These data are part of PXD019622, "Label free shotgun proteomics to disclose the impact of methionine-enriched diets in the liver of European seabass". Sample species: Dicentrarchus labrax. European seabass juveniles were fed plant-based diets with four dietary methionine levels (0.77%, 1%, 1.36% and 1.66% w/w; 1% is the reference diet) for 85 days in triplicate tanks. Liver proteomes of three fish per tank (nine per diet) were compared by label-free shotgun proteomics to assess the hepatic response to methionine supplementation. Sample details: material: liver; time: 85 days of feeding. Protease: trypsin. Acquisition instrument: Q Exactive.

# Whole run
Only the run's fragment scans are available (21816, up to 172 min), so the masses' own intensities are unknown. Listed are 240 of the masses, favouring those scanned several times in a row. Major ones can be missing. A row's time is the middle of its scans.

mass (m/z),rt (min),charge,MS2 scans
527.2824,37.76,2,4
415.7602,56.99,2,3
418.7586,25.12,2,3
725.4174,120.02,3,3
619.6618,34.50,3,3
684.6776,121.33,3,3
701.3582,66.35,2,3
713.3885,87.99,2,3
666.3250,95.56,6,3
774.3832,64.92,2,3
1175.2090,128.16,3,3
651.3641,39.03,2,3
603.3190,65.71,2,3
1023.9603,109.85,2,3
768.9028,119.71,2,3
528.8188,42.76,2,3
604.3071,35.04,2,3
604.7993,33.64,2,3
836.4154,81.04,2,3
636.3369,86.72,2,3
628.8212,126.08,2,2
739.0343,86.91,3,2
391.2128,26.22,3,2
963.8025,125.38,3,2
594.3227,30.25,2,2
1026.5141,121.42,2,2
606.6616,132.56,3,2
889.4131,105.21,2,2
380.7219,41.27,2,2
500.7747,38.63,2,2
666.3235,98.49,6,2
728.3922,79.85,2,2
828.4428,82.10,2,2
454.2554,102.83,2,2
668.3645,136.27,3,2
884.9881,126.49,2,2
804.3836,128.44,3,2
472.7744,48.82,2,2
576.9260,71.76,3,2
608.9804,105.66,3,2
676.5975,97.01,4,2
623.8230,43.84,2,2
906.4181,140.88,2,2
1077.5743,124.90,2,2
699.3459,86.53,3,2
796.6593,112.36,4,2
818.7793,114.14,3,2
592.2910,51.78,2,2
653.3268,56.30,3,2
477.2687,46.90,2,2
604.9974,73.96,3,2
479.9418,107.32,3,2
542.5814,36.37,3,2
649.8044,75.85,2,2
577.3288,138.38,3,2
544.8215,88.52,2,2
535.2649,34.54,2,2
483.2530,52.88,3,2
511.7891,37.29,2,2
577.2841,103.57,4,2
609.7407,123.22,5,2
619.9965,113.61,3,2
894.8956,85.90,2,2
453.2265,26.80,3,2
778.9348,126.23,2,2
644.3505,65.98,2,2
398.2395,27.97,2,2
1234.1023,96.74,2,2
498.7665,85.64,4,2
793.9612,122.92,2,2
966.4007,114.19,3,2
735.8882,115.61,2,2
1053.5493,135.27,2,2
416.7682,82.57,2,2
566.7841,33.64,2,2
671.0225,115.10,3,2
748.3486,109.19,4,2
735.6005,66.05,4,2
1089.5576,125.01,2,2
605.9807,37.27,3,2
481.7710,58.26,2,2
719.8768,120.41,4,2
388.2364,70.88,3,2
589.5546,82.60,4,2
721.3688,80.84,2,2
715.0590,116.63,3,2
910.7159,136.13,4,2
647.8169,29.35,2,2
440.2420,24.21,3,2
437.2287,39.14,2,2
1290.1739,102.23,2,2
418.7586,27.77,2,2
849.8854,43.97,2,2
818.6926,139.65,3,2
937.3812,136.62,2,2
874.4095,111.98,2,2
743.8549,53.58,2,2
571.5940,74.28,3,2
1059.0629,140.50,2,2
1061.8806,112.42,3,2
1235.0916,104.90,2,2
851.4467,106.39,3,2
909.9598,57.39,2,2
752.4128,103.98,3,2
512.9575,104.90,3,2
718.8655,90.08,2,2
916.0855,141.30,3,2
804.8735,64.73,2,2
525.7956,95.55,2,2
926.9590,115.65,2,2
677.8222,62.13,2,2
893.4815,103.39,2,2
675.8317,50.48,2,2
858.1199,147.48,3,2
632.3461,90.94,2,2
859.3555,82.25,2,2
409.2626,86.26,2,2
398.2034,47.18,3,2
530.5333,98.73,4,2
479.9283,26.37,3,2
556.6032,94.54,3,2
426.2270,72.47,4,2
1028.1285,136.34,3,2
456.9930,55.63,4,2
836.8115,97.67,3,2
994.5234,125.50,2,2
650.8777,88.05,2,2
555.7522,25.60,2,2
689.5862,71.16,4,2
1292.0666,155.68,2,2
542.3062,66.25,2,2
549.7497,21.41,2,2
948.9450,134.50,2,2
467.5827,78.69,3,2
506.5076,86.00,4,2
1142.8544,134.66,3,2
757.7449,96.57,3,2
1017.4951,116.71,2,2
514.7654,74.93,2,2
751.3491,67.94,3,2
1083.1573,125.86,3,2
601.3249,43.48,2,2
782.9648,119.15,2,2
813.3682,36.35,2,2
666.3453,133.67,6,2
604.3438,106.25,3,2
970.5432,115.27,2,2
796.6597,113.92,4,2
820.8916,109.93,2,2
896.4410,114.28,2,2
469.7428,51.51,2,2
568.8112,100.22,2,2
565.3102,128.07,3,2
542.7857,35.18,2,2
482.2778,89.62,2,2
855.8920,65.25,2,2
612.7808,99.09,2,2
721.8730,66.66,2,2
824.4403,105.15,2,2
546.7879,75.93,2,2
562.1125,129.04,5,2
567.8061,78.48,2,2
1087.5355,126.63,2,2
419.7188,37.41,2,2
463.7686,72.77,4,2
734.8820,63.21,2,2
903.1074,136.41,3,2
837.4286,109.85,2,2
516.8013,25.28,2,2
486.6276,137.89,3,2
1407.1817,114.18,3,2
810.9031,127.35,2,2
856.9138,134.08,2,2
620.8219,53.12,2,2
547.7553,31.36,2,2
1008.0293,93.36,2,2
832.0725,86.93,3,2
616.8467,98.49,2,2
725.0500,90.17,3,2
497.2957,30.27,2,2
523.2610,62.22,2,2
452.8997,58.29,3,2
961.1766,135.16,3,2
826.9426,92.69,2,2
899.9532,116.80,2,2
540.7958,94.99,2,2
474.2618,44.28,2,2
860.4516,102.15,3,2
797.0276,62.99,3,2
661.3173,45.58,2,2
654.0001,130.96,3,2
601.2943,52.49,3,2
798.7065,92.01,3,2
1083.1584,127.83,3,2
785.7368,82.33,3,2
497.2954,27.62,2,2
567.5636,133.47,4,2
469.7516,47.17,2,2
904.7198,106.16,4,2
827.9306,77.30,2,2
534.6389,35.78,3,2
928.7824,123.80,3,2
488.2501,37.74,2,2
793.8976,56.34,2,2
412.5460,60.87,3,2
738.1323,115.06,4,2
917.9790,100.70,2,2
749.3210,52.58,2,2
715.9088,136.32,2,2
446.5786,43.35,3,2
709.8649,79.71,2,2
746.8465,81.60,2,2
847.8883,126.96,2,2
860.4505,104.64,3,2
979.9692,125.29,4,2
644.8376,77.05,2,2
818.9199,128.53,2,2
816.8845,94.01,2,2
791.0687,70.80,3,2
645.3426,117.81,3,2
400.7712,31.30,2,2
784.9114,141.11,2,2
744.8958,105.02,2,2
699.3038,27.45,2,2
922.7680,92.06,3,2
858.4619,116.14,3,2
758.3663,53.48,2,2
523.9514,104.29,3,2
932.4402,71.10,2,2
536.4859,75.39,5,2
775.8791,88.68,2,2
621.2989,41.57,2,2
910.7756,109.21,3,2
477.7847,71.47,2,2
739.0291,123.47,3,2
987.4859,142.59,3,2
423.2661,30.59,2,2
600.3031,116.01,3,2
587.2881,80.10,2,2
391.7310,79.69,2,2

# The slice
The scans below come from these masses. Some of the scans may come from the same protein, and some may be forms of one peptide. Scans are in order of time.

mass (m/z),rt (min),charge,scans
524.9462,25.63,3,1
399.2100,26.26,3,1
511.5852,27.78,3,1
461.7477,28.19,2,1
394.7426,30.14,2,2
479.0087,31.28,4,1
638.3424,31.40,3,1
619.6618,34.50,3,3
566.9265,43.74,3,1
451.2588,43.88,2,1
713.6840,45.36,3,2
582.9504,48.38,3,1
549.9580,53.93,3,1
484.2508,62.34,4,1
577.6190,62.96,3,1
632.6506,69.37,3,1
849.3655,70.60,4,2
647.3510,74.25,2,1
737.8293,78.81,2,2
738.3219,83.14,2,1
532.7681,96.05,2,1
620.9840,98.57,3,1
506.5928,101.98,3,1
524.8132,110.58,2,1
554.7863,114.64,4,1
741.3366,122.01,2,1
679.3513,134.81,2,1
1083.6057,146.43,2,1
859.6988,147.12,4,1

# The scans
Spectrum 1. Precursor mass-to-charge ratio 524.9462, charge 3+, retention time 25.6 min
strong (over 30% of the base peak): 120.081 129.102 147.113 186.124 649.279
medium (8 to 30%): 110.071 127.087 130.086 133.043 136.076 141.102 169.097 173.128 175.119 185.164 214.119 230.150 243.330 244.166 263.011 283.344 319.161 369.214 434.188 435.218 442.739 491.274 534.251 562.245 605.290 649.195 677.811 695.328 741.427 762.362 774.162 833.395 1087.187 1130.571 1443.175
Peak identities: [(147.113, "y_1 +K"), (319.161, "y_3 +GD"), (434.188, "y_4 +D"), (562.245, "y_5 +Q"), (649.279, "y_6 +S"), (762.362, "y_7 +I"), (833.395, "y_8 +A"), (1130.571, "y_11 +PTV"), (214.119, "b_2 +NV"), (129.102, "y_1-H2O"), (130.086, "y_1-NH3"), (186.124, "a_2"), (230.150, "int TK"), (369.214, "int PTVA")]
Suggested sequence: NVTKPTVAISQDGDK, near certain
Protein: Cellular retinoic acid-binding protein 1 (fabp7a, A0A8P4KRT7)

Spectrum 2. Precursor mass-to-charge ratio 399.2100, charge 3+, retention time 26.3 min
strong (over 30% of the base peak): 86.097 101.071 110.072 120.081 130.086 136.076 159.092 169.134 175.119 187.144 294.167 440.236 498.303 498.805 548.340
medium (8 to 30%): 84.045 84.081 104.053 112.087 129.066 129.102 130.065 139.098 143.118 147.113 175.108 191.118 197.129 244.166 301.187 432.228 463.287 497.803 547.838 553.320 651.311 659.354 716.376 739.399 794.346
Peak identities: [(147.113, "y_1 +K"), (244.166, "y_2 +P"), (301.187, "y_3 +G"), (432.228, "y_4 +M"), (659.354, "y_7 +GGI"), (716.376, "y_8 +G"), (294.167, "b_2 +RH"), (651.311, "b_6"), (129.102, "y_1-H2O"), (130.086, "y_1-NH3"), (84.081, "imm K-NH3"), (86.097, "imm L/I"), (104.053, "imm M"), (110.072, "imm H"), (112.087, "imm R-NH3"), (159.092, "imm W")]
Suggested sequence: RHWGGGIMGPK, near certain
Protein: 60S ribosomal protein L7a (A0A8C4D8M6)

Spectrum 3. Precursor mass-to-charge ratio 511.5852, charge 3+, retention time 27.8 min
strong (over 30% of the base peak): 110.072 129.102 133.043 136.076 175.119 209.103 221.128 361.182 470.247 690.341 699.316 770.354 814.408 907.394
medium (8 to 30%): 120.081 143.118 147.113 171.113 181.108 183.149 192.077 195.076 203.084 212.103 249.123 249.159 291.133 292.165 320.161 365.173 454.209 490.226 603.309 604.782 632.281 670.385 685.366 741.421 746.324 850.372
Peak identities: [(175.119, "y_1 +R"), (470.247, "y_4 +GTH"), (699.316, "y_6 +ND"), (770.354, "y_7 +A"), (454.209, "y_8++ +H"), (604.782, "y_11++ +AMV"), (212.103, "b_2 +NP"), (195.076, "b_2-NH3"), (110.072, "imm H")]
Suggested sequence: NPLAMVHANDGTHR, near certain
Protein: HHIP like 1 (A0A8C4NQG5)

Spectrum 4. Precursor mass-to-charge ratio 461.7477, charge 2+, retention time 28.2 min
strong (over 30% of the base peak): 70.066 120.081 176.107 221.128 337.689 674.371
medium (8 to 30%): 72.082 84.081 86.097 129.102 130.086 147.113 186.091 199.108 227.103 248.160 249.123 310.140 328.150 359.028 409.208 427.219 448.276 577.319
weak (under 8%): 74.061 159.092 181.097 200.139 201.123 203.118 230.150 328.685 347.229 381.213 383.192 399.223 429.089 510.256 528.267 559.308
Peak identities: [(147.113, "y_1 +K"), (248.160, "y_2 +T"), (347.229, "y_3 +V"), (448.276, "y_4 +T"), (577.319, "y_5 +E"), (674.371, "y_6 +P"), (337.689, "y_6++"), (249.123, "b_2 +FT"), (129.102, "y_1-H2O"), (130.086, "y_1-NH3"), (230.150, "y_2-H2O"), (559.308, "y_5-H2O"), (328.685, "y_6-H2O++"), (221.128, "a_2"), (181.097, "int TP-H2O"), (199.108, "int TP"), (201.123, "int TV"), (227.103, "int PE"), (310.140, "int TPE-H2O"), (328.150, "int TPE"), (427.219, "int PETV"), (528.267, "int PETVT"), (70.066, "imm P"), (72.082, "imm V"), (74.061, "imm T"), (84.081, "imm K-NH3"), (120.081, "imm F")]
Suggested sequence: FTPETVTK, near certain
Protein: 10 kDa heat shock protein, mitochondrial (A0A8K2A5H0)

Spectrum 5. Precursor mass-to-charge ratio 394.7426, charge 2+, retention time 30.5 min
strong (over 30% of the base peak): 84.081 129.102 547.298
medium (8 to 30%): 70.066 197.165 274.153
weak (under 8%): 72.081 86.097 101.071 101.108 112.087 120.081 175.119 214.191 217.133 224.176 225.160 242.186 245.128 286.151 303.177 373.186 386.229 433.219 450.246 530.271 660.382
Peak identities: nothing assigned
Suggested sequence: unidentified

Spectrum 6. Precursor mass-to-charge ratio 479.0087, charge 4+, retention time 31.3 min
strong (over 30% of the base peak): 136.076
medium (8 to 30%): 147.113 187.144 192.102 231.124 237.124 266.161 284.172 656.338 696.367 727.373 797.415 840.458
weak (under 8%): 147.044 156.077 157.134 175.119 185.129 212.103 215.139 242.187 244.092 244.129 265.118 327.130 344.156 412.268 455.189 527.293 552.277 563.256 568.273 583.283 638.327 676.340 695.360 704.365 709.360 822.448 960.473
Peak identities: [(147.113, "y_1 +K"), (284.172, "y_2 +H"), (412.268, "y_3 +K"), (527.293, "y_4 +D"), (656.338, "y_5 +E"), (727.373, "y_6 +A"), (840.458, "y_7 +L"), (704.365, "y_12++"), (265.118, "b_2 +YT"), (960.473, "b_8"), (266.161, "y_2-H2O"), (638.327, "y_5-H2O"), (709.360, "y_6-H2O"), (822.448, "y_7-H2O"), (695.360, "y_12-H2O++"), (237.124, "a_2"), (157.134, "int LA-CO"), (185.129, "int LA"), (187.144, "int TL-CO"), (212.103, "int PN"), (215.139, "int TL"), (242.187, "int LK"), (244.092, "int DQ"), (244.129, "int DK"), (327.130, "int PND"), (455.189, "int PNDQ"), (568.273, "int PNDQI"), (136.076, "imm Y")]
Suggested sequence: YTLKPNDQILAEDKHK, near certain
Protein: Adenosine kinase (A0A8C4DC40)

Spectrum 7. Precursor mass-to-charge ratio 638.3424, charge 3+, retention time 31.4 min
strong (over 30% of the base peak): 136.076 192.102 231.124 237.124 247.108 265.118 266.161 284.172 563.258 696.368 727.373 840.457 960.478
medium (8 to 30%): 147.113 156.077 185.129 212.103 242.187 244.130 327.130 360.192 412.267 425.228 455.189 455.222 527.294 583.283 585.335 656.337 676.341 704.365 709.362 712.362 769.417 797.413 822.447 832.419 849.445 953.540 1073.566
Same neutral mass as scan 6, in a different charge state and at about the same time. Recurring here: scan 6's y_1, y_2, y_3, y_4, y_5, y_6, y_7 and y_12++.
Peak identities: [(147.113, "y_1 +K"), (284.172, "y_2 +H"), (412.267, "y_3 +K"), (527.294, "y_4 +D"), (656.337, "y_5 +E"), (727.373, "y_6 +A"), (840.457, "y_7 +L"), (953.540, "y_8 +I"), (704.365, "y_12++"), (265.118, "b_2 +YT"), (832.419, "b_7"), (960.478, "b_8 +Q"), (1073.566, "b_9 +I"), (266.161, "y_2-H2O"), (709.362, "y_6-H2O"), (822.447, "y_7-H2O"), (247.108, "b_2-H2O"), (360.192, "b_3-H2O"), (585.335, "b_5-H2O"), (237.124, "a_2"), (185.129, "int LA"), (212.103, "int PN"), (242.187, "int LK"), (244.130, "int DK"), (327.130, "int PND"), (455.189, "int PNDQ"), (455.222, "int KPND"), (136.076, "imm Y")]
Suggested sequence: YTLKPNDQILAEDKHK, near certain
Protein: Adenosine kinase (A0A8C4DC40)

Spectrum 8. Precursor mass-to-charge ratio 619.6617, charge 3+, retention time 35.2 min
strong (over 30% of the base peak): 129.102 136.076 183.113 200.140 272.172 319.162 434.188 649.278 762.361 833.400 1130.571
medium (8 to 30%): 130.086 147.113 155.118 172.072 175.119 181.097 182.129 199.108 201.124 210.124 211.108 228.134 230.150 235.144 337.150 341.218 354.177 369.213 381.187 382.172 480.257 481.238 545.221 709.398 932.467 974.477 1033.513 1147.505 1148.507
Compared with scan 1, the neutral mass is about 284.15 Da heavier. Recurring here: scan 1's y_1, y_3, y_4, y_6, y_7, y_8 and y_11.
Peak identities: [(147.113, "y_1 +K"), (319.162, "y_3 +GD"), (434.188, "y_4 +D"), (649.278, "y_6 +SQ"), (762.361, "y_7 +I"), (833.400, "y_8 +A"), (932.467, "y_9 +V"), (1033.513, "y_10 +T"), (1130.571, "y_11 +P"), (228.134, "b_2 +QV"), (129.102, "y_1-H2O"), (130.086, "y_1-NH3"), (545.221, "y_5-NH3"), (210.124, "b_2-H2O"), (211.108, "b_2-NH3"), (381.187, "b_4-H2O"), (382.172, "b_4-NH3"), (480.257, "b_5-H2O"), (481.238, "b_5-NH3"), (709.398, "b_7-H2O"), (200.140, "a_2"), (172.072, "int GN"), (181.097, "int PT-H2O"), (183.113, "int VT-H2O"), (199.108, "int PT"), (201.124, "int VT"), (230.150, "int TK"), (369.213, "int PTVA")]
Suggested sequence: QVGNVTKPTVAISQDGDK, near certain
Protein: Cellular retinoic acid-binding protein 1 (fabp7a, A0A8P4KRT7)

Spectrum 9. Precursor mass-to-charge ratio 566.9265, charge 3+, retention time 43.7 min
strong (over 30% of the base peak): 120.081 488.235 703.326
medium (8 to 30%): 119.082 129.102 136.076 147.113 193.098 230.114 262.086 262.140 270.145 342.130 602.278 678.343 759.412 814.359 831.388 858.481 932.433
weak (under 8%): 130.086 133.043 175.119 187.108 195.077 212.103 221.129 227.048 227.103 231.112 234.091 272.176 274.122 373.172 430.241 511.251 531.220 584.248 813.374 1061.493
Peak identities: [(147.113, "y_1 +K"), (262.140, "y_2 +D"), (488.235, "y_4 +PE"), (602.278, "y_5 +N"), (703.326, "y_6 +T"), (831.388, "y_7 +Q"), (932.433, "y_8 +T"), (262.086, "b_2 +TC[Carbamidomethyl]"), (129.102, "y_1-H2O"), (130.086, "y_1-NH3"), (373.172, "y_3-H2O"), (813.374, "y_7-H2O"), (814.359, "y_7-NH3"), (1061.493, "y_9-H2O"), (531.220, "b_5-H2O"), (234.091, "a_2"), (187.108, "int SV"), (212.103, "int NP"), (227.103, "int PE"), (230.114, "int TQ"), (342.130, "int PED"), (120.081, "imm F"), (133.043, "imm C(cam)")]
Suggested sequence: TC[Carbamidomethyl]TSVAFTQTNPEDK, near certain
Protein: 60S ribosomal protein L7a (A0A8C4D8M6)

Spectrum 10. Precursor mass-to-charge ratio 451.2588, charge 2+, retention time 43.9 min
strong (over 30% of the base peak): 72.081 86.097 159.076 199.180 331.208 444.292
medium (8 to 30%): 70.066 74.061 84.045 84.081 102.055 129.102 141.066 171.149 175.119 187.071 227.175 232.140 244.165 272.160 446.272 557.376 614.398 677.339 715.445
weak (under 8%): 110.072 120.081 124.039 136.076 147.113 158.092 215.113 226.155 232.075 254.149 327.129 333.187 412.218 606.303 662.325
Peak identities: [(175.119, "y_1 +R"), (232.140, "y_2 +G"), (331.208, "y_3 +V"), (444.292, "y_4 +L"), (557.376, "y_5 +L"), (614.398, "y_6 +G"), (715.445, "y_7 +T"), (187.071, "b_2 +GE"), (158.092, "y_1-NH3"), (215.113, "y_2-NH3"), (327.129, "b_4-H2O"), (159.076, "a_2"), (199.180, "int LL-CO"), (227.175, "int LL"), (254.149, "int TGL-H2O"), (272.160, "int TGL"), (72.081, "imm V"), (74.061, "imm T"), (84.045, "imm E-H2O"), (86.097, "imm L/I"), (102.055, "imm E")]
Suggested sequence: GETGLLVGR, near certain
Protein: long-chain-fatty-acid--CoA ligase (zgc:101540, A0A8C4EJM4)

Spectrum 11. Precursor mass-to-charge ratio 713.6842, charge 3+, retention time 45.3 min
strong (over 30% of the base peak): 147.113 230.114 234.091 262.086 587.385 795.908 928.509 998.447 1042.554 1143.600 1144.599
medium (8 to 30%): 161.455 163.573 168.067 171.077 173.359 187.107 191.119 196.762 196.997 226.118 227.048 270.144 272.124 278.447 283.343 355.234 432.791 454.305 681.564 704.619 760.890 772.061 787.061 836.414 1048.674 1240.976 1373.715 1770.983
Compared with scan 9, this peptide measures about 440.27 Da heavier. Shared peaks include that scan's b_2 and y_1. Moved by the same mass: scan 9's y_4 to 928.509 (y_9 here), y_5 to 1042.554 (y_10 here), y_6 to 1143.600 (y_11 here).
Peak identities: [(147.113, "y_1 +K"), (587.385, "y_6"), (928.509, "y_9 +PED"), (1042.554, "y_10 +N"), (1143.600, "y_11 +T"), (795.908, "y_15++"), (262.086, "b_2 +TC[Carbamidomethyl]"), (234.091, "a_2"), (1144.599, "y_11 isotope")]
Suggested sequence: TC[Carbamidomethyl]TSVAFTQTNPEDKGALAK, very likely
Protein: 60S ribosomal protein L7a (A0A8C4D8M6)

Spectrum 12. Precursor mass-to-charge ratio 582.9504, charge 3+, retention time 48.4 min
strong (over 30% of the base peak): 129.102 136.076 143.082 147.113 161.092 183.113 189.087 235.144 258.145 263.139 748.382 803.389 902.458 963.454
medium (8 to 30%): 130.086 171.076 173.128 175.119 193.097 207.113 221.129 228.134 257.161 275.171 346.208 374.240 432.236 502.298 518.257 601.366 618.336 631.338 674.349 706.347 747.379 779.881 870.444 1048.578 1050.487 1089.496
Peak identities: [(147.113, "y_1 +K"), (275.171, "y_2 +Q"), (374.240, "y_3 +V"), (502.298, "y_4 +Q"), (601.366, "y_5 +V"), (1048.578, "y_9"), (706.347, "y_12++ +SM[Oxidation]E"), (779.881, "y_13++ +F"), (189.087, "b_2 +ST"), (129.102, "y_1-H2O"), (130.086, "y_1-NH3"), (257.161, "y_2-H2O"), (258.145, "y_2-NH3"), (674.349, "y_12-CH4SO++"), (171.076, "b_2-H2O"), (161.092, "a_2")]
Suggested sequence: STFSM[Oxidation]EGDKFVQVQK, near certain
Protein: Cellular retinoic acid-binding protein 1 (fabp7a, A0A8P4KRT7)

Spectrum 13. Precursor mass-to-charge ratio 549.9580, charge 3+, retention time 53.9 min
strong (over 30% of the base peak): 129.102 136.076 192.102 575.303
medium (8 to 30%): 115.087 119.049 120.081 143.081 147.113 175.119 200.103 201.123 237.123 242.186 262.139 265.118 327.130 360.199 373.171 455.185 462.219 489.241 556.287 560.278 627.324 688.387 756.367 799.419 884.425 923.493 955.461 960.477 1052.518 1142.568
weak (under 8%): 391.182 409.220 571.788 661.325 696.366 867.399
Relative to scan 7, the neutral mass is about 265.15 Da lighter. The peaks in common include scan 7's b_2, b_8 and y_1. Shifted by that mass: scan 7's y_4 to 262.139 (y_2 here), y_5 to 391.182 (y_3 here), y_6 to 462.219 (y_4 here), y_7 to 575.303 (y_5 here), y_8 to 688.387 (y_6 here).
Peak identities: [(147.113, "y_1 +K"), (262.139, "y_2 +D"), (391.182, "y_3 +E"), (462.219, "y_4 +A"), (575.303, "y_5 +L"), (688.387, "y_6 +I"), (1142.568, "y_10"), (571.788, "y_10++"), (265.118, "b_2 +YT"), (960.477, "b_8"), (129.102, "y_1-H2O"), (373.171, "y_3-H2O"), (799.419, "y_7-NH3"), (627.324, "y_11-NH3++"), (237.123, "a_2"), (242.186, "int LK"), (327.130, "int PND"), (455.185, "int PNDQ"), (136.076, "imm Y")]
Suggested sequence: YTLKPNDQILAEDK, near certain
Protein: Adenosine kinase (A0A8C4DC40)
Likely also present: AAAQEAFFSR (2+), giving b_2 143.081, y_1 175.119, y_3 409.220, y_4 556.287, y_6 756.367, y_7 884.425, y_8 955.461

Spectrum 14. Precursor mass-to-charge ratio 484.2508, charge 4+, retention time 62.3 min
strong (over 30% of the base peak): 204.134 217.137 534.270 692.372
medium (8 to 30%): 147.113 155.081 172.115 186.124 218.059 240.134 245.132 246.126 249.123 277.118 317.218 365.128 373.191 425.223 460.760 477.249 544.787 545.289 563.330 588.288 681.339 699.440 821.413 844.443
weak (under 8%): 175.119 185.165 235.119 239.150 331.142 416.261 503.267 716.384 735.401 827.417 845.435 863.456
Peak identities: [(147.113, "y_1 +K"), (204.134, "y_2 +G"), (317.218, "y_3 +I"), (477.249, "y_4 +C[Carbamidomethyl]"), (534.270, "y_5 +G"), (681.339, "y_6 +F"), (845.435, "y_15++"), (245.132, "b_2 +MI"), (373.191, "b_3 +Q"), (735.401, "b_6 +KPH"), (425.223, "b_7++ +N"), (503.267, "b_9++ +VG"), (186.124, "y_2-H2O"), (544.787, "b_10-H2O++"), (217.137, "a_2"), (218.059, "int GC[Carbamidomethyl]"), (235.119, "int PH"), (249.123, "int TF"), (331.142, "int GC[Carbamidomethyl]I"), (365.128, "int FGC[Carbamidomethyl]"), (545.289, "b_10-H2O++ isotope")]
Suggested sequence: MIQKPHNVGTFFGC[Carbamidomethyl]IGK, near certain
Protein: Adenosine kinase (A0A8C4DC40)

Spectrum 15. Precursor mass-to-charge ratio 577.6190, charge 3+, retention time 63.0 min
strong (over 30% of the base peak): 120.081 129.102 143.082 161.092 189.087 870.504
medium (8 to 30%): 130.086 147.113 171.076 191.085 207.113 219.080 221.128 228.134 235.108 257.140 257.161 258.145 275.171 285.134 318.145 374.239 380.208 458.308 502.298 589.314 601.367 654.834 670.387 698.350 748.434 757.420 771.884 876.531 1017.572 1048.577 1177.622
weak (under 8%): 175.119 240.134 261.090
Relative to scan 12, this peptide measures about 15.99 Da lighter. Shared peaks include scan 12's b_2, y_1, y_2, y_3, y_4, y_5 and y_9. Shifted by that mass, divided by the ion's charge: scan 12's y_12++ to 698.350, y_13++ to 771.884.
Peak identities: [(147.113, "y_1 +K"), (275.171, "y_2 +Q"), (374.239, "y_3 +V"), (502.298, "y_4 +Q"), (601.367, "y_5 +V"), (748.434, "y_6 +F"), (876.531, "y_7 +K"), (1048.577, "y_9 +GD"), (1177.622, "y_10 +E"), (589.314, "y_10++"), (654.834, "y_11++ +M"), (698.350, "y_12++ +S"), (771.884, "y_13++ +F"), (189.087, "b_2 +ST"), (129.102, "y_1-H2O"), (130.086, "y_1-NH3"), (257.161, "y_2-H2O"), (258.145, "y_2-NH3"), (171.076, "b_2-H2O"), (318.145, "b_3-H2O"), (161.092, "a_2"), (191.085, "int SM-CO"), (207.113, "int FS-CO"), (219.080, "int SM"), (228.134, "int VQ"), (235.108, "int FS"), (261.090, "int ME"), (120.081, "imm F")]
Suggested sequence: STFSMEGDKFVQVQK, near certain
Protein: Cellular retinoic acid-binding protein 1 (fabp7a, A0A8P4KRT7)

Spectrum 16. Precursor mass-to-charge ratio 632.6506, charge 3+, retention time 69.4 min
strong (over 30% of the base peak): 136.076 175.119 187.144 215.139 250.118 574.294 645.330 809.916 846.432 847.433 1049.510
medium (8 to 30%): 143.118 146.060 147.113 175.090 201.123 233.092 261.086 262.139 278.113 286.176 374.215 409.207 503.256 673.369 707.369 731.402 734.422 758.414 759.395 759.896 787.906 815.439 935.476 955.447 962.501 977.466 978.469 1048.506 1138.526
Peak identities: [(175.119, "y_1 +R"), (374.215, "y_3 +QA"), (503.256, "y_4 +E"), (574.294, "y_5 +A"), (645.330, "y_6 +A"), (758.414, "y_7 +L"), (815.439, "y_8 +G"), (962.501, "y_9 +F"), (673.369, "y_12++ +RLN"), (759.395, "y_14++ +GD"), (809.916, "y_15++ +T"), (278.113, "b_2 +NY"), (1138.526, "b_10"), (261.086, "b_2-NH3"), (250.118, "a_2"), (136.076, "imm Y"), (759.896, "y_14++ isotope")]
Suggested sequence: NYTGDRLNFGLAAEQAR, near certain
Protein: Triokinase/FMN cyclase (tkfc, A0A8P4K830)

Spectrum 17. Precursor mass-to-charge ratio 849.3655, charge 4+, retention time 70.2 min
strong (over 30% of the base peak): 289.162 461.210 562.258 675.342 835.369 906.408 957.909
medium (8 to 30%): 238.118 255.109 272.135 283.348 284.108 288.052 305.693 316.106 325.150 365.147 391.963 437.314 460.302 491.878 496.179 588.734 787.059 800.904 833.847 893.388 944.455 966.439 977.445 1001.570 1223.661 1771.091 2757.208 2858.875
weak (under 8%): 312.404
Peak identities: [(289.162, "y_2 +NR"), (461.210, "y_4 +GD"), (562.258, "y_5 +T"), (675.342, "y_6 +I"), (835.369, "y_7 +C[Carbamidomethyl]"), (906.408, "y_8 +A"), (977.445, "y_9 +A"), (944.455, "b_9"), (893.388, "b_15++"), (957.909, "b_16++ +E"), (272.135, "y_2-NH3")]
Suggested sequence: AVEAHIDAHYYEQEEEPTGSC[Carbamidomethyl]AAC[Carbamidomethyl]ITGDNR via the M+1 peak, very likely
Protein: Adenosine kinase (A0A8C4DC40)

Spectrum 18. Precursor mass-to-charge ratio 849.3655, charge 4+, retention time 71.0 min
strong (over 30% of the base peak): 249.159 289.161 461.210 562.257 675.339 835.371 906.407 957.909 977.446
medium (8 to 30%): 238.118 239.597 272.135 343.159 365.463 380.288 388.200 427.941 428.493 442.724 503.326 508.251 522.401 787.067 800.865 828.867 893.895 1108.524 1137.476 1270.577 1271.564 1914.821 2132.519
Peak identities: [(289.161, "y_2 +NR"), (461.210, "y_4 +GD"), (562.257, "y_5 +T"), (675.339, "y_6 +I"), (835.371, "y_7 +C[Carbamidomethyl]"), (906.407, "y_8 +A"), (977.446, "y_9 +A"), (1137.476, "y_10 +C[Carbamidomethyl]"), (508.251, "b_5"), (1270.577, "b_11"), (828.867, "b_14++ +EQE"), (1914.821, "b_16 +EE"), (957.909, "b_16++"), (272.135, "y_2-NH3"), (343.159, "int PTGS")]
Suggested sequence: AVEAHIDAHYYEQEEEPTGSC[Carbamidomethyl]AAC[Carbamidomethyl]ITGDNR via the M+1 peak, very likely
Protein: Adenosine kinase (A0A8C4DC40)

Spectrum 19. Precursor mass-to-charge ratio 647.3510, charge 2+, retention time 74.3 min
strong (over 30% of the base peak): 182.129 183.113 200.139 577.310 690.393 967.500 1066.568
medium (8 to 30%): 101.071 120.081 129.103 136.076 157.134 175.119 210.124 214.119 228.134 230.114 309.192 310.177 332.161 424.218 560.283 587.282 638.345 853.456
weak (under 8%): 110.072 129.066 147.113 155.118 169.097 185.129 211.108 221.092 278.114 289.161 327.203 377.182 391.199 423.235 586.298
Peak identities: [(175.119, "y_1 +R"), (577.310, "y_5"), (289.161, "y_5++"), (690.393, "y_6 +L"), (853.456, "y_7 +Y"), (967.500, "y_8 +N"), (1066.568, "y_9 +V"), (228.134, "b_2 +QV"), (327.203, "b_3 +V"), (560.283, "y_5-NH3"), (210.124, "b_2-H2O"), (211.108, "b_2-NH3"), (309.192, "b_3-H2O"), (310.177, "b_3-NH3"), (423.235, "b_4-H2O"), (424.218, "b_4-NH3"), (586.298, "b_5-H2O"), (587.282, "b_5-NH3"), (101.071, "a_1"), (200.139, "a_2"), (638.345, "parent-H2O++"), (169.097, "int PA"), (214.119, "int VN"), (278.114, "int NY"), (332.161, "int PAY"), (377.182, "int VNY"), (391.199, "int NYL"), (136.076, "imm Y")]
Suggested sequence: QVVNYLPAYAR, near certain
Protein: long-chain-fatty-acid--CoA ligase (zgc:101540, A0A8C4EJM4)

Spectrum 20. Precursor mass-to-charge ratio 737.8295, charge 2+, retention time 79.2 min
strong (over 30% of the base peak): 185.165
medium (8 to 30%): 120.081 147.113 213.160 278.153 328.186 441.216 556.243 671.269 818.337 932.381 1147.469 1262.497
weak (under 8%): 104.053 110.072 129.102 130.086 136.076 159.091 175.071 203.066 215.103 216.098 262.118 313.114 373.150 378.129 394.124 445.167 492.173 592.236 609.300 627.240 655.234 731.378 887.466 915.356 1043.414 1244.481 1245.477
Peak identities: [(147.113, "y_1 +K"), (278.153, "y_2 +M"), (441.216, "y_3 +Y"), (556.243, "y_4 +D"), (671.269, "y_5 +D"), (818.337, "y_6 +F"), (932.381, "y_7 +N"), (1147.469, "y_9 +SQ"), (1262.497, "y_10 +D"), (213.160, "b_2 +LV"), (328.186, "b_3 +D"), (129.102, "y_1-H2O"), (130.086, "y_1-NH3"), (915.356, "y_7-NH3"), (1043.414, "y_8-NH3"), (1244.481, "y_10-H2O"), (1245.477, "y_10-NH3"), (185.165, "a_2"), (175.071, "int DS-CO"), (203.066, "int DS"), (215.103, "int VD"), (216.098, "int SQ"), (262.118, "int NF"), (378.129, "int FDD"), (394.124, "int DDY"), (445.167, "int DSQN"), (492.173, "int NFDD"), (104.053, "imm M"), (120.081, "imm F"), (136.076, "imm Y")]
Suggested sequence: LVDSQNFDDYMK, near certain
Protein: Cellular retinoic acid-binding protein 1 (fabp7a, A0A8P4KRT7)

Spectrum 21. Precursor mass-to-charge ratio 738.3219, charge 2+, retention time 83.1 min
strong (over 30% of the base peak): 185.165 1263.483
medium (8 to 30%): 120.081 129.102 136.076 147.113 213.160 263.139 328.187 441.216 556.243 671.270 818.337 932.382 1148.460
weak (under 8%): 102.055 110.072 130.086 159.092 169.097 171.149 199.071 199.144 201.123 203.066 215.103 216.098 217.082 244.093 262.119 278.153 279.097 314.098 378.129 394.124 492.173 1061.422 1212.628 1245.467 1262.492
Compared with scan 20, the neutral mass is about 0.98 Da heavier. Shared peaks include scan 20's b_3, y_1, y_2, y_3, y_4, y_5, y_6 and y_7. Shifted by that mass: that scan's y_9 to 1148.460, y_10 to 1263.483.
Peak identities: [(147.113, "y_1 +K"), (278.153, "y_2 +M"), (441.216, "y_3 +Y"), (556.243, "y_4 +D"), (671.270, "y_5 +D"), (818.337, "y_6 +F"), (932.382, "y_7 +N"), (1061.422, "y_8 +Q[Deamidated]"), (1148.460, "y_9 +S"), (1263.483, "y_10 +D"), (213.160, "b_2 +LV"), (328.187, "b_3 +D"), (129.102, "y_1-H2O"), (130.086, "y_1-NH3"), (1245.467, "y_10-H2O"), (185.165, "a_2"), (199.071, "int SQ[Deamidated]-H2O"), (203.066, "int DS"), (215.103, "int VD"), (216.098, "int Q[Deamidated]N-CO"), (217.082, "int SQ[Deamidated]"), (244.093, "int Q[Deamidated]N"), (262.119, "int NF"), (279.097, "int DY"), (378.129, "int FDD"), (394.124, "int DDY"), (492.173, "int NFDD"), (120.081, "imm F"), (136.076, "imm Y")]
Suggested sequence: LVDSQ[Deamidated]NFDDYMK, very likely; alternatively LVDSQN[Deamidated]FDDYMK, long shot
Positional isomers that this scan does not fully resolve.
Protein: Cellular retinoic acid-binding protein 1 (fabp7a, A0A8P4KRT7)

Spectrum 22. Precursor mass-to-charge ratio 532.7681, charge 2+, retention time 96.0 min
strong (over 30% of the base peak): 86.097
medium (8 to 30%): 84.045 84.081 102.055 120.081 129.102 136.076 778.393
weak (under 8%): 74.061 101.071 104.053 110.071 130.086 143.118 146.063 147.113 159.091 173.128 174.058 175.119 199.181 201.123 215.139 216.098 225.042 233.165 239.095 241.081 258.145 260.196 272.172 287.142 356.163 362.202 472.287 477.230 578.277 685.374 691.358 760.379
Peak identities: [(147.113, "y_1 +K"), (362.202, "y_3 +SQ"), (477.230, "y_4 +D"), (578.277, "y_5 +T"), (691.358, "y_6 +L"), (778.393, "y_7 +S"), (174.058, "b_1 +[Acetyl]-M"), (287.142, "b_2 +I"), (129.102, "y_1-H2O"), (130.086, "y_1-NH3"), (258.145, "y_2-NH3"), (760.379, "y_7-H2O"), (356.163, "b_3-H2O"), (146.063, "a_1"), (173.128, "int IS-CO"), (201.123, "int IS"), (215.139, "int LT"), (216.098, "int SQ"), (74.061, "imm T"), (84.045, "imm Q-NH3"), (84.081, "imm K-NH3"), (86.097, "imm L/I"), (101.071, "imm Q"), (104.053, "imm M")]
Suggested sequence: [Acetyl]-MISLTDSQK, near certain
Protein: Golgi transport 1Ba (A0A8C4EGI6)

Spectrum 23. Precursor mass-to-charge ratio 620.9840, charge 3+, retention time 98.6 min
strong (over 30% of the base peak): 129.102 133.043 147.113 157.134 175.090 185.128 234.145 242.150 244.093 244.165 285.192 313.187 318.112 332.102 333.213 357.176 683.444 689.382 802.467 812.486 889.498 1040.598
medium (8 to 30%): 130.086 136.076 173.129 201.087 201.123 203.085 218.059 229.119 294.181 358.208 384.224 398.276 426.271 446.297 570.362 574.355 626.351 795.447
Peak identities: [(147.113, "y_1 +K"), (234.145, "y_2 +S"), (333.213, "y_3 +V"), (446.297, "y_4 +I"), (574.355, "y_5 +Q"), (689.382, "y_6 +D"), (802.467, "y_7 +L"), (889.498, "y_8 +S"), (185.128, "b_2 +LA"), (242.150, "b_3 +G"), (313.187, "b_4 +A"), (426.271, "b_5 +L"), (626.351, "b_7 +AE"), (129.102, "y_1-H2O"), (130.086, "y_1-NH3"), (157.134, "a_2"), (285.192, "a_4"), (398.276, "a_5"), (173.129, "int SL-CO"), (201.087, "int AE"), (201.123, "int SL"), (218.059, "int GC[Carbamidomethyl]"), (229.119, "int LD"), (244.093, "int DQ"), (357.176, "int LDQ"), (133.043, "imm C(cam)")]
Suggested sequence: LAGALAEEGC[Carbamidomethyl]SLDQIVSK, near certain
Protein: Triokinase/FMN cyclase (tkfc, A0A8P4K830)

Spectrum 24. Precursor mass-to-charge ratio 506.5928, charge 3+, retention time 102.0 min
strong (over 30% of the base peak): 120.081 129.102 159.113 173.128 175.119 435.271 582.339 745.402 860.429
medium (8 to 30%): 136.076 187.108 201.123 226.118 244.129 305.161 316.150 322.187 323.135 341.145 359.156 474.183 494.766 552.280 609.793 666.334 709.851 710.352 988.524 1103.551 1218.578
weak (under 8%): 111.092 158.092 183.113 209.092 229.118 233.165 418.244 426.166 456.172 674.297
Peak identities: [(175.119, "y_1 +R"), (322.187, "y_2 +F"), (435.271, "y_3 +L"), (582.339, "y_4 +F"), (745.402, "y_5 +Y"), (860.429, "y_6 +D"), (988.524, "y_7 +K"), (494.766, "y_7++"), (1103.551, "y_8 +D"), (552.280, "y_8++"), (1218.578, "y_9 +D"), (609.793, "y_9++"), (666.334, "y_10++ +L"), (709.851, "y_11++ +S"), (187.108, "b_2 +VS"), (158.092, "y_1-NH3"), (305.161, "y_2-NH3"), (418.244, "y_3-NH3"), (159.113, "a_2"), (173.128, "int SL-CO"), (183.113, "int SL-H2O"), (201.123, "int SL"), (229.118, "int LD"), (244.129, "int DK"), (316.150, "int SLD"), (359.156, "int DDK"), (426.166, "int DYF"), (474.183, "int DDKD"), (120.081, "imm F"), (136.076, "imm Y"), (710.352, "y_11++ isotope")]
Suggested sequence: VSLDDKDYFLFR, near certain
Protein: 10 kDa heat shock protein, mitochondrial (A0A8K2A5H0)

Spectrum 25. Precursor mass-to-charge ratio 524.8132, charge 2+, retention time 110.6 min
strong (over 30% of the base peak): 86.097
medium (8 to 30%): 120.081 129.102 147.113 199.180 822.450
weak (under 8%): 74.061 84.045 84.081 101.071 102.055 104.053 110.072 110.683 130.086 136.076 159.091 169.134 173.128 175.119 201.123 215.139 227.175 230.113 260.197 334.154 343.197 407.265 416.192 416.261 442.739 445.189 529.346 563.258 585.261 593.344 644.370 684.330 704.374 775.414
Peak identities: [(147.113, "y_1 +K"), (260.197, "y_2 +I"), (407.265, "y_3 +F"), (593.344, "y_4 +W"), (822.450, "y_6 +TQ"), (227.175, "b_2 +LL"), (129.102, "y_1-H2O"), (130.086, "y_1-NH3"), (704.374, "y_5-NH3"), (199.180, "a_2"), (215.139, "int LT"), (230.113, "int TQ"), (334.154, "int WF"), (343.197, "int LTQ"), (416.192, "int TQW"), (563.258, "int TQWF"), (74.061, "imm T"), (84.045, "imm Q-NH3"), (84.081, "imm K-NH3"), (86.097, "imm L/I"), (101.071, "imm Q"), (120.081, "imm F"), (159.091, "imm W")]
Suggested sequence: LLTQWFIK, near certain
Protein: leucine--tRNA ligase (lars2, A0A8C4GIP8)

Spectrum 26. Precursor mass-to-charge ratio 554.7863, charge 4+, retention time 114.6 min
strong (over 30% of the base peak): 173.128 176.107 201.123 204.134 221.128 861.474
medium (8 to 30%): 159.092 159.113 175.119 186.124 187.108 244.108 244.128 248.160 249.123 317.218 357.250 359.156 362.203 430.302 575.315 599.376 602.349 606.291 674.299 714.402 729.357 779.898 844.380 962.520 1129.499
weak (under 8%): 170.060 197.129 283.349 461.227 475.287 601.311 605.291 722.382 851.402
Peak identities: [(204.134, "y_2 +GK"), (317.218, "y_3 +L"), (159.113, "y_3++"), (430.302, "y_4 +I"), (602.349, "y_6 +GD"), (722.382, "y_12++"), (779.898, "y_13++ +D"), (601.311, "y_15+++ +DK"), (187.108, "b_2 +VS"), (186.124, "y_2-H2O"), (359.156, "int DDK")]
Suggested sequence: VSLDDKDYFLFRDGDILGK, very likely
Protein: 10 kDa heat shock protein, mitochondrial (A0A8K2A5H0)

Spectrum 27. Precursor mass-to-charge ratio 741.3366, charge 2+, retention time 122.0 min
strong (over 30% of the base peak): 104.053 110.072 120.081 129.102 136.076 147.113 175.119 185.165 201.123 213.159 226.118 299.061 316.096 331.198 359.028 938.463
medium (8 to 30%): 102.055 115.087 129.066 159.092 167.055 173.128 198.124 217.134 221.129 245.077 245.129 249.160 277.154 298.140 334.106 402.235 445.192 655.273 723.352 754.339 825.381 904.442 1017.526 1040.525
Peak identities: [(147.113, "y_1 +K"), (331.198, "y_3 +PS"), (402.235, "y_4 +A"), (904.442, "y_8"), (1017.526, "y_9 +I"), (334.106, "b_3 +DSM"), (129.102, "y_1-H2O"), (316.096, "b_3-H2O"), (102.055, "imm E"), (104.053, "imm M")]
Suggested sequence: DSMMIEEMLAPSK, near certain
Protein: Ankyrin-3 (ANK3, E6ZHZ4)

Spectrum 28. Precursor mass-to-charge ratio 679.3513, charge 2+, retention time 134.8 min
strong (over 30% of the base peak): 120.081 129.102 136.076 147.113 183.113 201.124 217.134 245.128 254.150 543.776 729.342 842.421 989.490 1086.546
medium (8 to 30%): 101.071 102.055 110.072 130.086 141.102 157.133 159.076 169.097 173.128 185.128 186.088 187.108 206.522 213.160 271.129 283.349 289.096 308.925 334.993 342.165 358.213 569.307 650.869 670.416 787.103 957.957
Peak identities: [(147.113, "y_1 +K"), (569.307, "y_4 +QFF"), (729.342, "y_5 +C[Carbamidomethyl]"), (842.421, "y_6 +I"), (989.490, "y_7 +F"), (1086.546, "y_8 +P"), (543.776, "y_8++"), (201.124, "b_2 +LS"), (129.102, "y_1-H2O"), (130.086, "y_1-NH3"), (183.113, "b_2-H2O"), (254.150, "b_3-H2O"), (173.128, "a_2"), (141.102, "int AP-CO"), (159.076, "int SA"), (169.097, "int AP"), (217.134, "int PF-CO"), (245.128, "int PF"), (289.096, "int C[Carbamidomethyl]Q"), (358.213, "int PFI"), (101.071, "imm Q"), (120.081, "imm F")]
Suggested sequence: LSAPFIC[Carbamidomethyl]QFFK, near certain
Protein: Adenosine kinase (A0A8C4DC40)

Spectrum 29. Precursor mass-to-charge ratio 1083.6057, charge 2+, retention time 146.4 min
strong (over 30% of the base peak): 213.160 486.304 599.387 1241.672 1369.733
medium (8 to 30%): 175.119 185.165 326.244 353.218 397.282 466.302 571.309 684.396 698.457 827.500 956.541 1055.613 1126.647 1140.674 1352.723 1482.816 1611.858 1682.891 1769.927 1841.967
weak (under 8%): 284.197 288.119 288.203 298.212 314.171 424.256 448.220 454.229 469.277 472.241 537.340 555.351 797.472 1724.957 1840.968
Peak identities: [(175.119, "y_1 +R"), (288.203, "y_2 +L"), (486.304, "y_4 +PT"), (599.387, "y_5 +L"), (698.457, "y_6 +V"), (827.500, "y_7 +E"), (956.541, "y_8 +E"), (1055.613, "y_9 +V"), (1126.647, "y_10 +A"), (1241.672, "y_11 +D"), (1369.733, "y_12 +Q"), (1482.816, "y_13 +L"), (1611.858, "y_14 +E"), (1682.891, "y_15 +A"), (1769.927, "y_16 +S"), (1840.968, "y_17 +A"), (213.160, "b_2 +VI"), (326.244, "b_3 +I"), (397.282, "b_4 +A"), (555.351, "b_6 +SA"), (684.396, "b_7 +E"), (797.472, "b_8 +L"), (469.277, "y_4-NH3"), (466.302, "b_5-H2O"), (537.340, "b_6-H2O"), (185.165, "a_2"), (288.119, "int SAE"), (298.212, "int IIA"), (314.171, "int AEL"), (1841.967, "y_17 isotope")]
Suggested sequence: VIIASAELQDAVEEVLPTLR, near certain
Protein: long-chain-fatty-acid--CoA ligase (zgc:101540, A0A8C4EJM4)

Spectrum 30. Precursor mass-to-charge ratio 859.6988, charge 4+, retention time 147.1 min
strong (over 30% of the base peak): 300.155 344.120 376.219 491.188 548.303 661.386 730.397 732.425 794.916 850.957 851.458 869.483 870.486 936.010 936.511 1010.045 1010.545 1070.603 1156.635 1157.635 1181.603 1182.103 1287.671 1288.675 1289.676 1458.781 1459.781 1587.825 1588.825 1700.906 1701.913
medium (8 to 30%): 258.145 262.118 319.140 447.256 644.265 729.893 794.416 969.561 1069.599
Peak identities: [(1289.676, "b_12"), (1587.825, "b_30++")]
Suggested sequence: KTPAELSTNSLFGMGNPLLDISAVVDKDFLDK, toss-up
Protein: a variant or close relative of Adenosine kinase (A0A8C4DC40), if the peptide is right
Likely also present: VINDNFGIIEGLMSTVHAITATQK (3+), giving y_3 376.219, y_4 447.256, y_5 548.303, y_6 661.386, y_7 732.425, y_8 869.483, y_10 1069.599, y_11 1156.635, y_12 1287.671

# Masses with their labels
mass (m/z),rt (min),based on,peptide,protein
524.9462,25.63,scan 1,NVTKPTVAISQDGDK,fabp7a
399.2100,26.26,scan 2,RHWGGGIMGPK,60S ribosomal protein L7a (A0A8C4D8M6)
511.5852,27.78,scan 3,NPLAMVHANDGTHR,HHIP like 1 (A0A8C4NQG5)
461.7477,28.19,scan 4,FTPETVTK,"10 kDa heat shock protein, mitochondrial (A0A8K2A5H0)"
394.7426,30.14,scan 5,no label,-
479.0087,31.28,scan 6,YTLKPNDQILAEDKHK,Adenosine kinase (A0A8C4DC40)
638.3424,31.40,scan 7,YTLKPNDQILAEDKHK,Adenosine kinase (A0A8C4DC40)
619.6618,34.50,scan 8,QVGNVTKPTVAISQDGDK,fabp7a
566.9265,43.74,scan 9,TC[Carbamidomethyl]TSVAFTQTNPEDK,60S ribosomal protein L7a (A0A8C4D8M6)
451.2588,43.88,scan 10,GETGLLVGR,long-chain-fatty-acid--CoA ligase (A0A8C4EJM4)
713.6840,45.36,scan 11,TC[Carbamidomethyl]TSVAFTQTNPEDKGALAK,60S ribosomal protein L7a (A0A8C4D8M6)
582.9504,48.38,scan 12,STFSM[Oxidation]EGDKFVQVQK,fabp7a
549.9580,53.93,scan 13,YTLKPNDQILAEDK,Adenosine kinase (A0A8C4DC40)
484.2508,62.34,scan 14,MIQKPHNVGTFFGC[Carbamidomethyl]IGK,Adenosine kinase (A0A8C4DC40)
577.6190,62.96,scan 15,STFSMEGDKFVQVQK,fabp7a
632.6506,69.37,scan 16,NYTGDRLNFGLAAEQAR,tkfc
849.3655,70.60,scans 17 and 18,AVEAHIDAHYYEQEEEPTGSC[Carbamidomethyl]AAC[Carbamidomethyl]ITGDNR via the M+1 peak,Adenosine kinase (A0A8C4DC40)
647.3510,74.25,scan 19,QVVNYLPAYAR,long-chain-fatty-acid--CoA ligase (A0A8C4EJM4)
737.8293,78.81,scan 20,LVDSQNFDDYMK,fabp7a
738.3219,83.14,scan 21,LVDSQ[Deamidated]NFDDYMK (site uncertain),fabp7a
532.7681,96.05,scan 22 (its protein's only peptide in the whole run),[Acetyl]-MISLTDSQK,Golgi transport 1Ba (A0A8C4EGI6) (rests on one peptide)
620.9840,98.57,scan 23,LAGALAEEGC[Carbamidomethyl]SLDQIVSK,tkfc
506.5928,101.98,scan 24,VSLDDKDYFLFR,"10 kDa heat shock protein, mitochondrial (A0A8K2A5H0)"
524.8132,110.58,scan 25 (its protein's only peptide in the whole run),LLTQWFIK,lars2 (rests on one peptide)
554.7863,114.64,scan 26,VSLDDKDYFLFRDGDILGK,"10 kDa heat shock protein, mitochondrial (A0A8K2A5H0)"
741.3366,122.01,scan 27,DSMMIEEMLAPSK,ANK3
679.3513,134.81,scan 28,LSAPFIC[Carbamidomethyl]QFFK,Adenosine kinase (A0A8C4DC40)
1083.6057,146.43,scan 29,VIIASAELQDAVEEVLPTLR,long-chain-fatty-acid--CoA ligase (A0A8C4EJM4)
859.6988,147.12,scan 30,KTPAELSTNSLFGMGNPLLDISAVVDKDFLDK (uncertain),"a variant or close relative of Adenosine kinase (A0A8C4DC40), if the peptide is right"

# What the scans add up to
- Scans 1, 8, 12, 15, 20 and 21: 4 peptides of Cellular retinoic acid-binding protein 1 (fabp7a, A0A8P4KRT7). These scans cover residues 11-22, 32-49 and 83-97 of its 132 residues.
- Scans 2, 9 and 11: 3 peptides of 60S ribosomal protein L7a (A0A8C4D8M6). These scans cover residues 189-208 and 226-236 of its 257 residues.
- Scans 4, 24 and 26: 3 peptides of 10 kDa heat shock protein, mitochondrial (A0A8K2A5H0). These scans cover residues 18-25 and 78-96 of its 99 residues.
- Scans 6, 7, 13, 14, 17, 18 and 28: 5 peptides of Adenosine kinase (A0A8C4DC40). These scans cover residues 68-83, 113-129, 140-169 and 234-244 of its 382 residues. Scan 30 may belong here too.
- Scans 10, 19 and 29: 3 peptides of long-chain-fatty-acid--CoA ligase (zgc:101540, A0A8C4EJM4). These scans cover residues 164-183, 430-438 and 555-565 of its 630 residues.
- Scans 16 and 23: 2 peptides of Triokinase/FMN cyclase (tkfc, A0A8P4K830). These scans cover residues 111-127 and 164-181 of its 580 residues.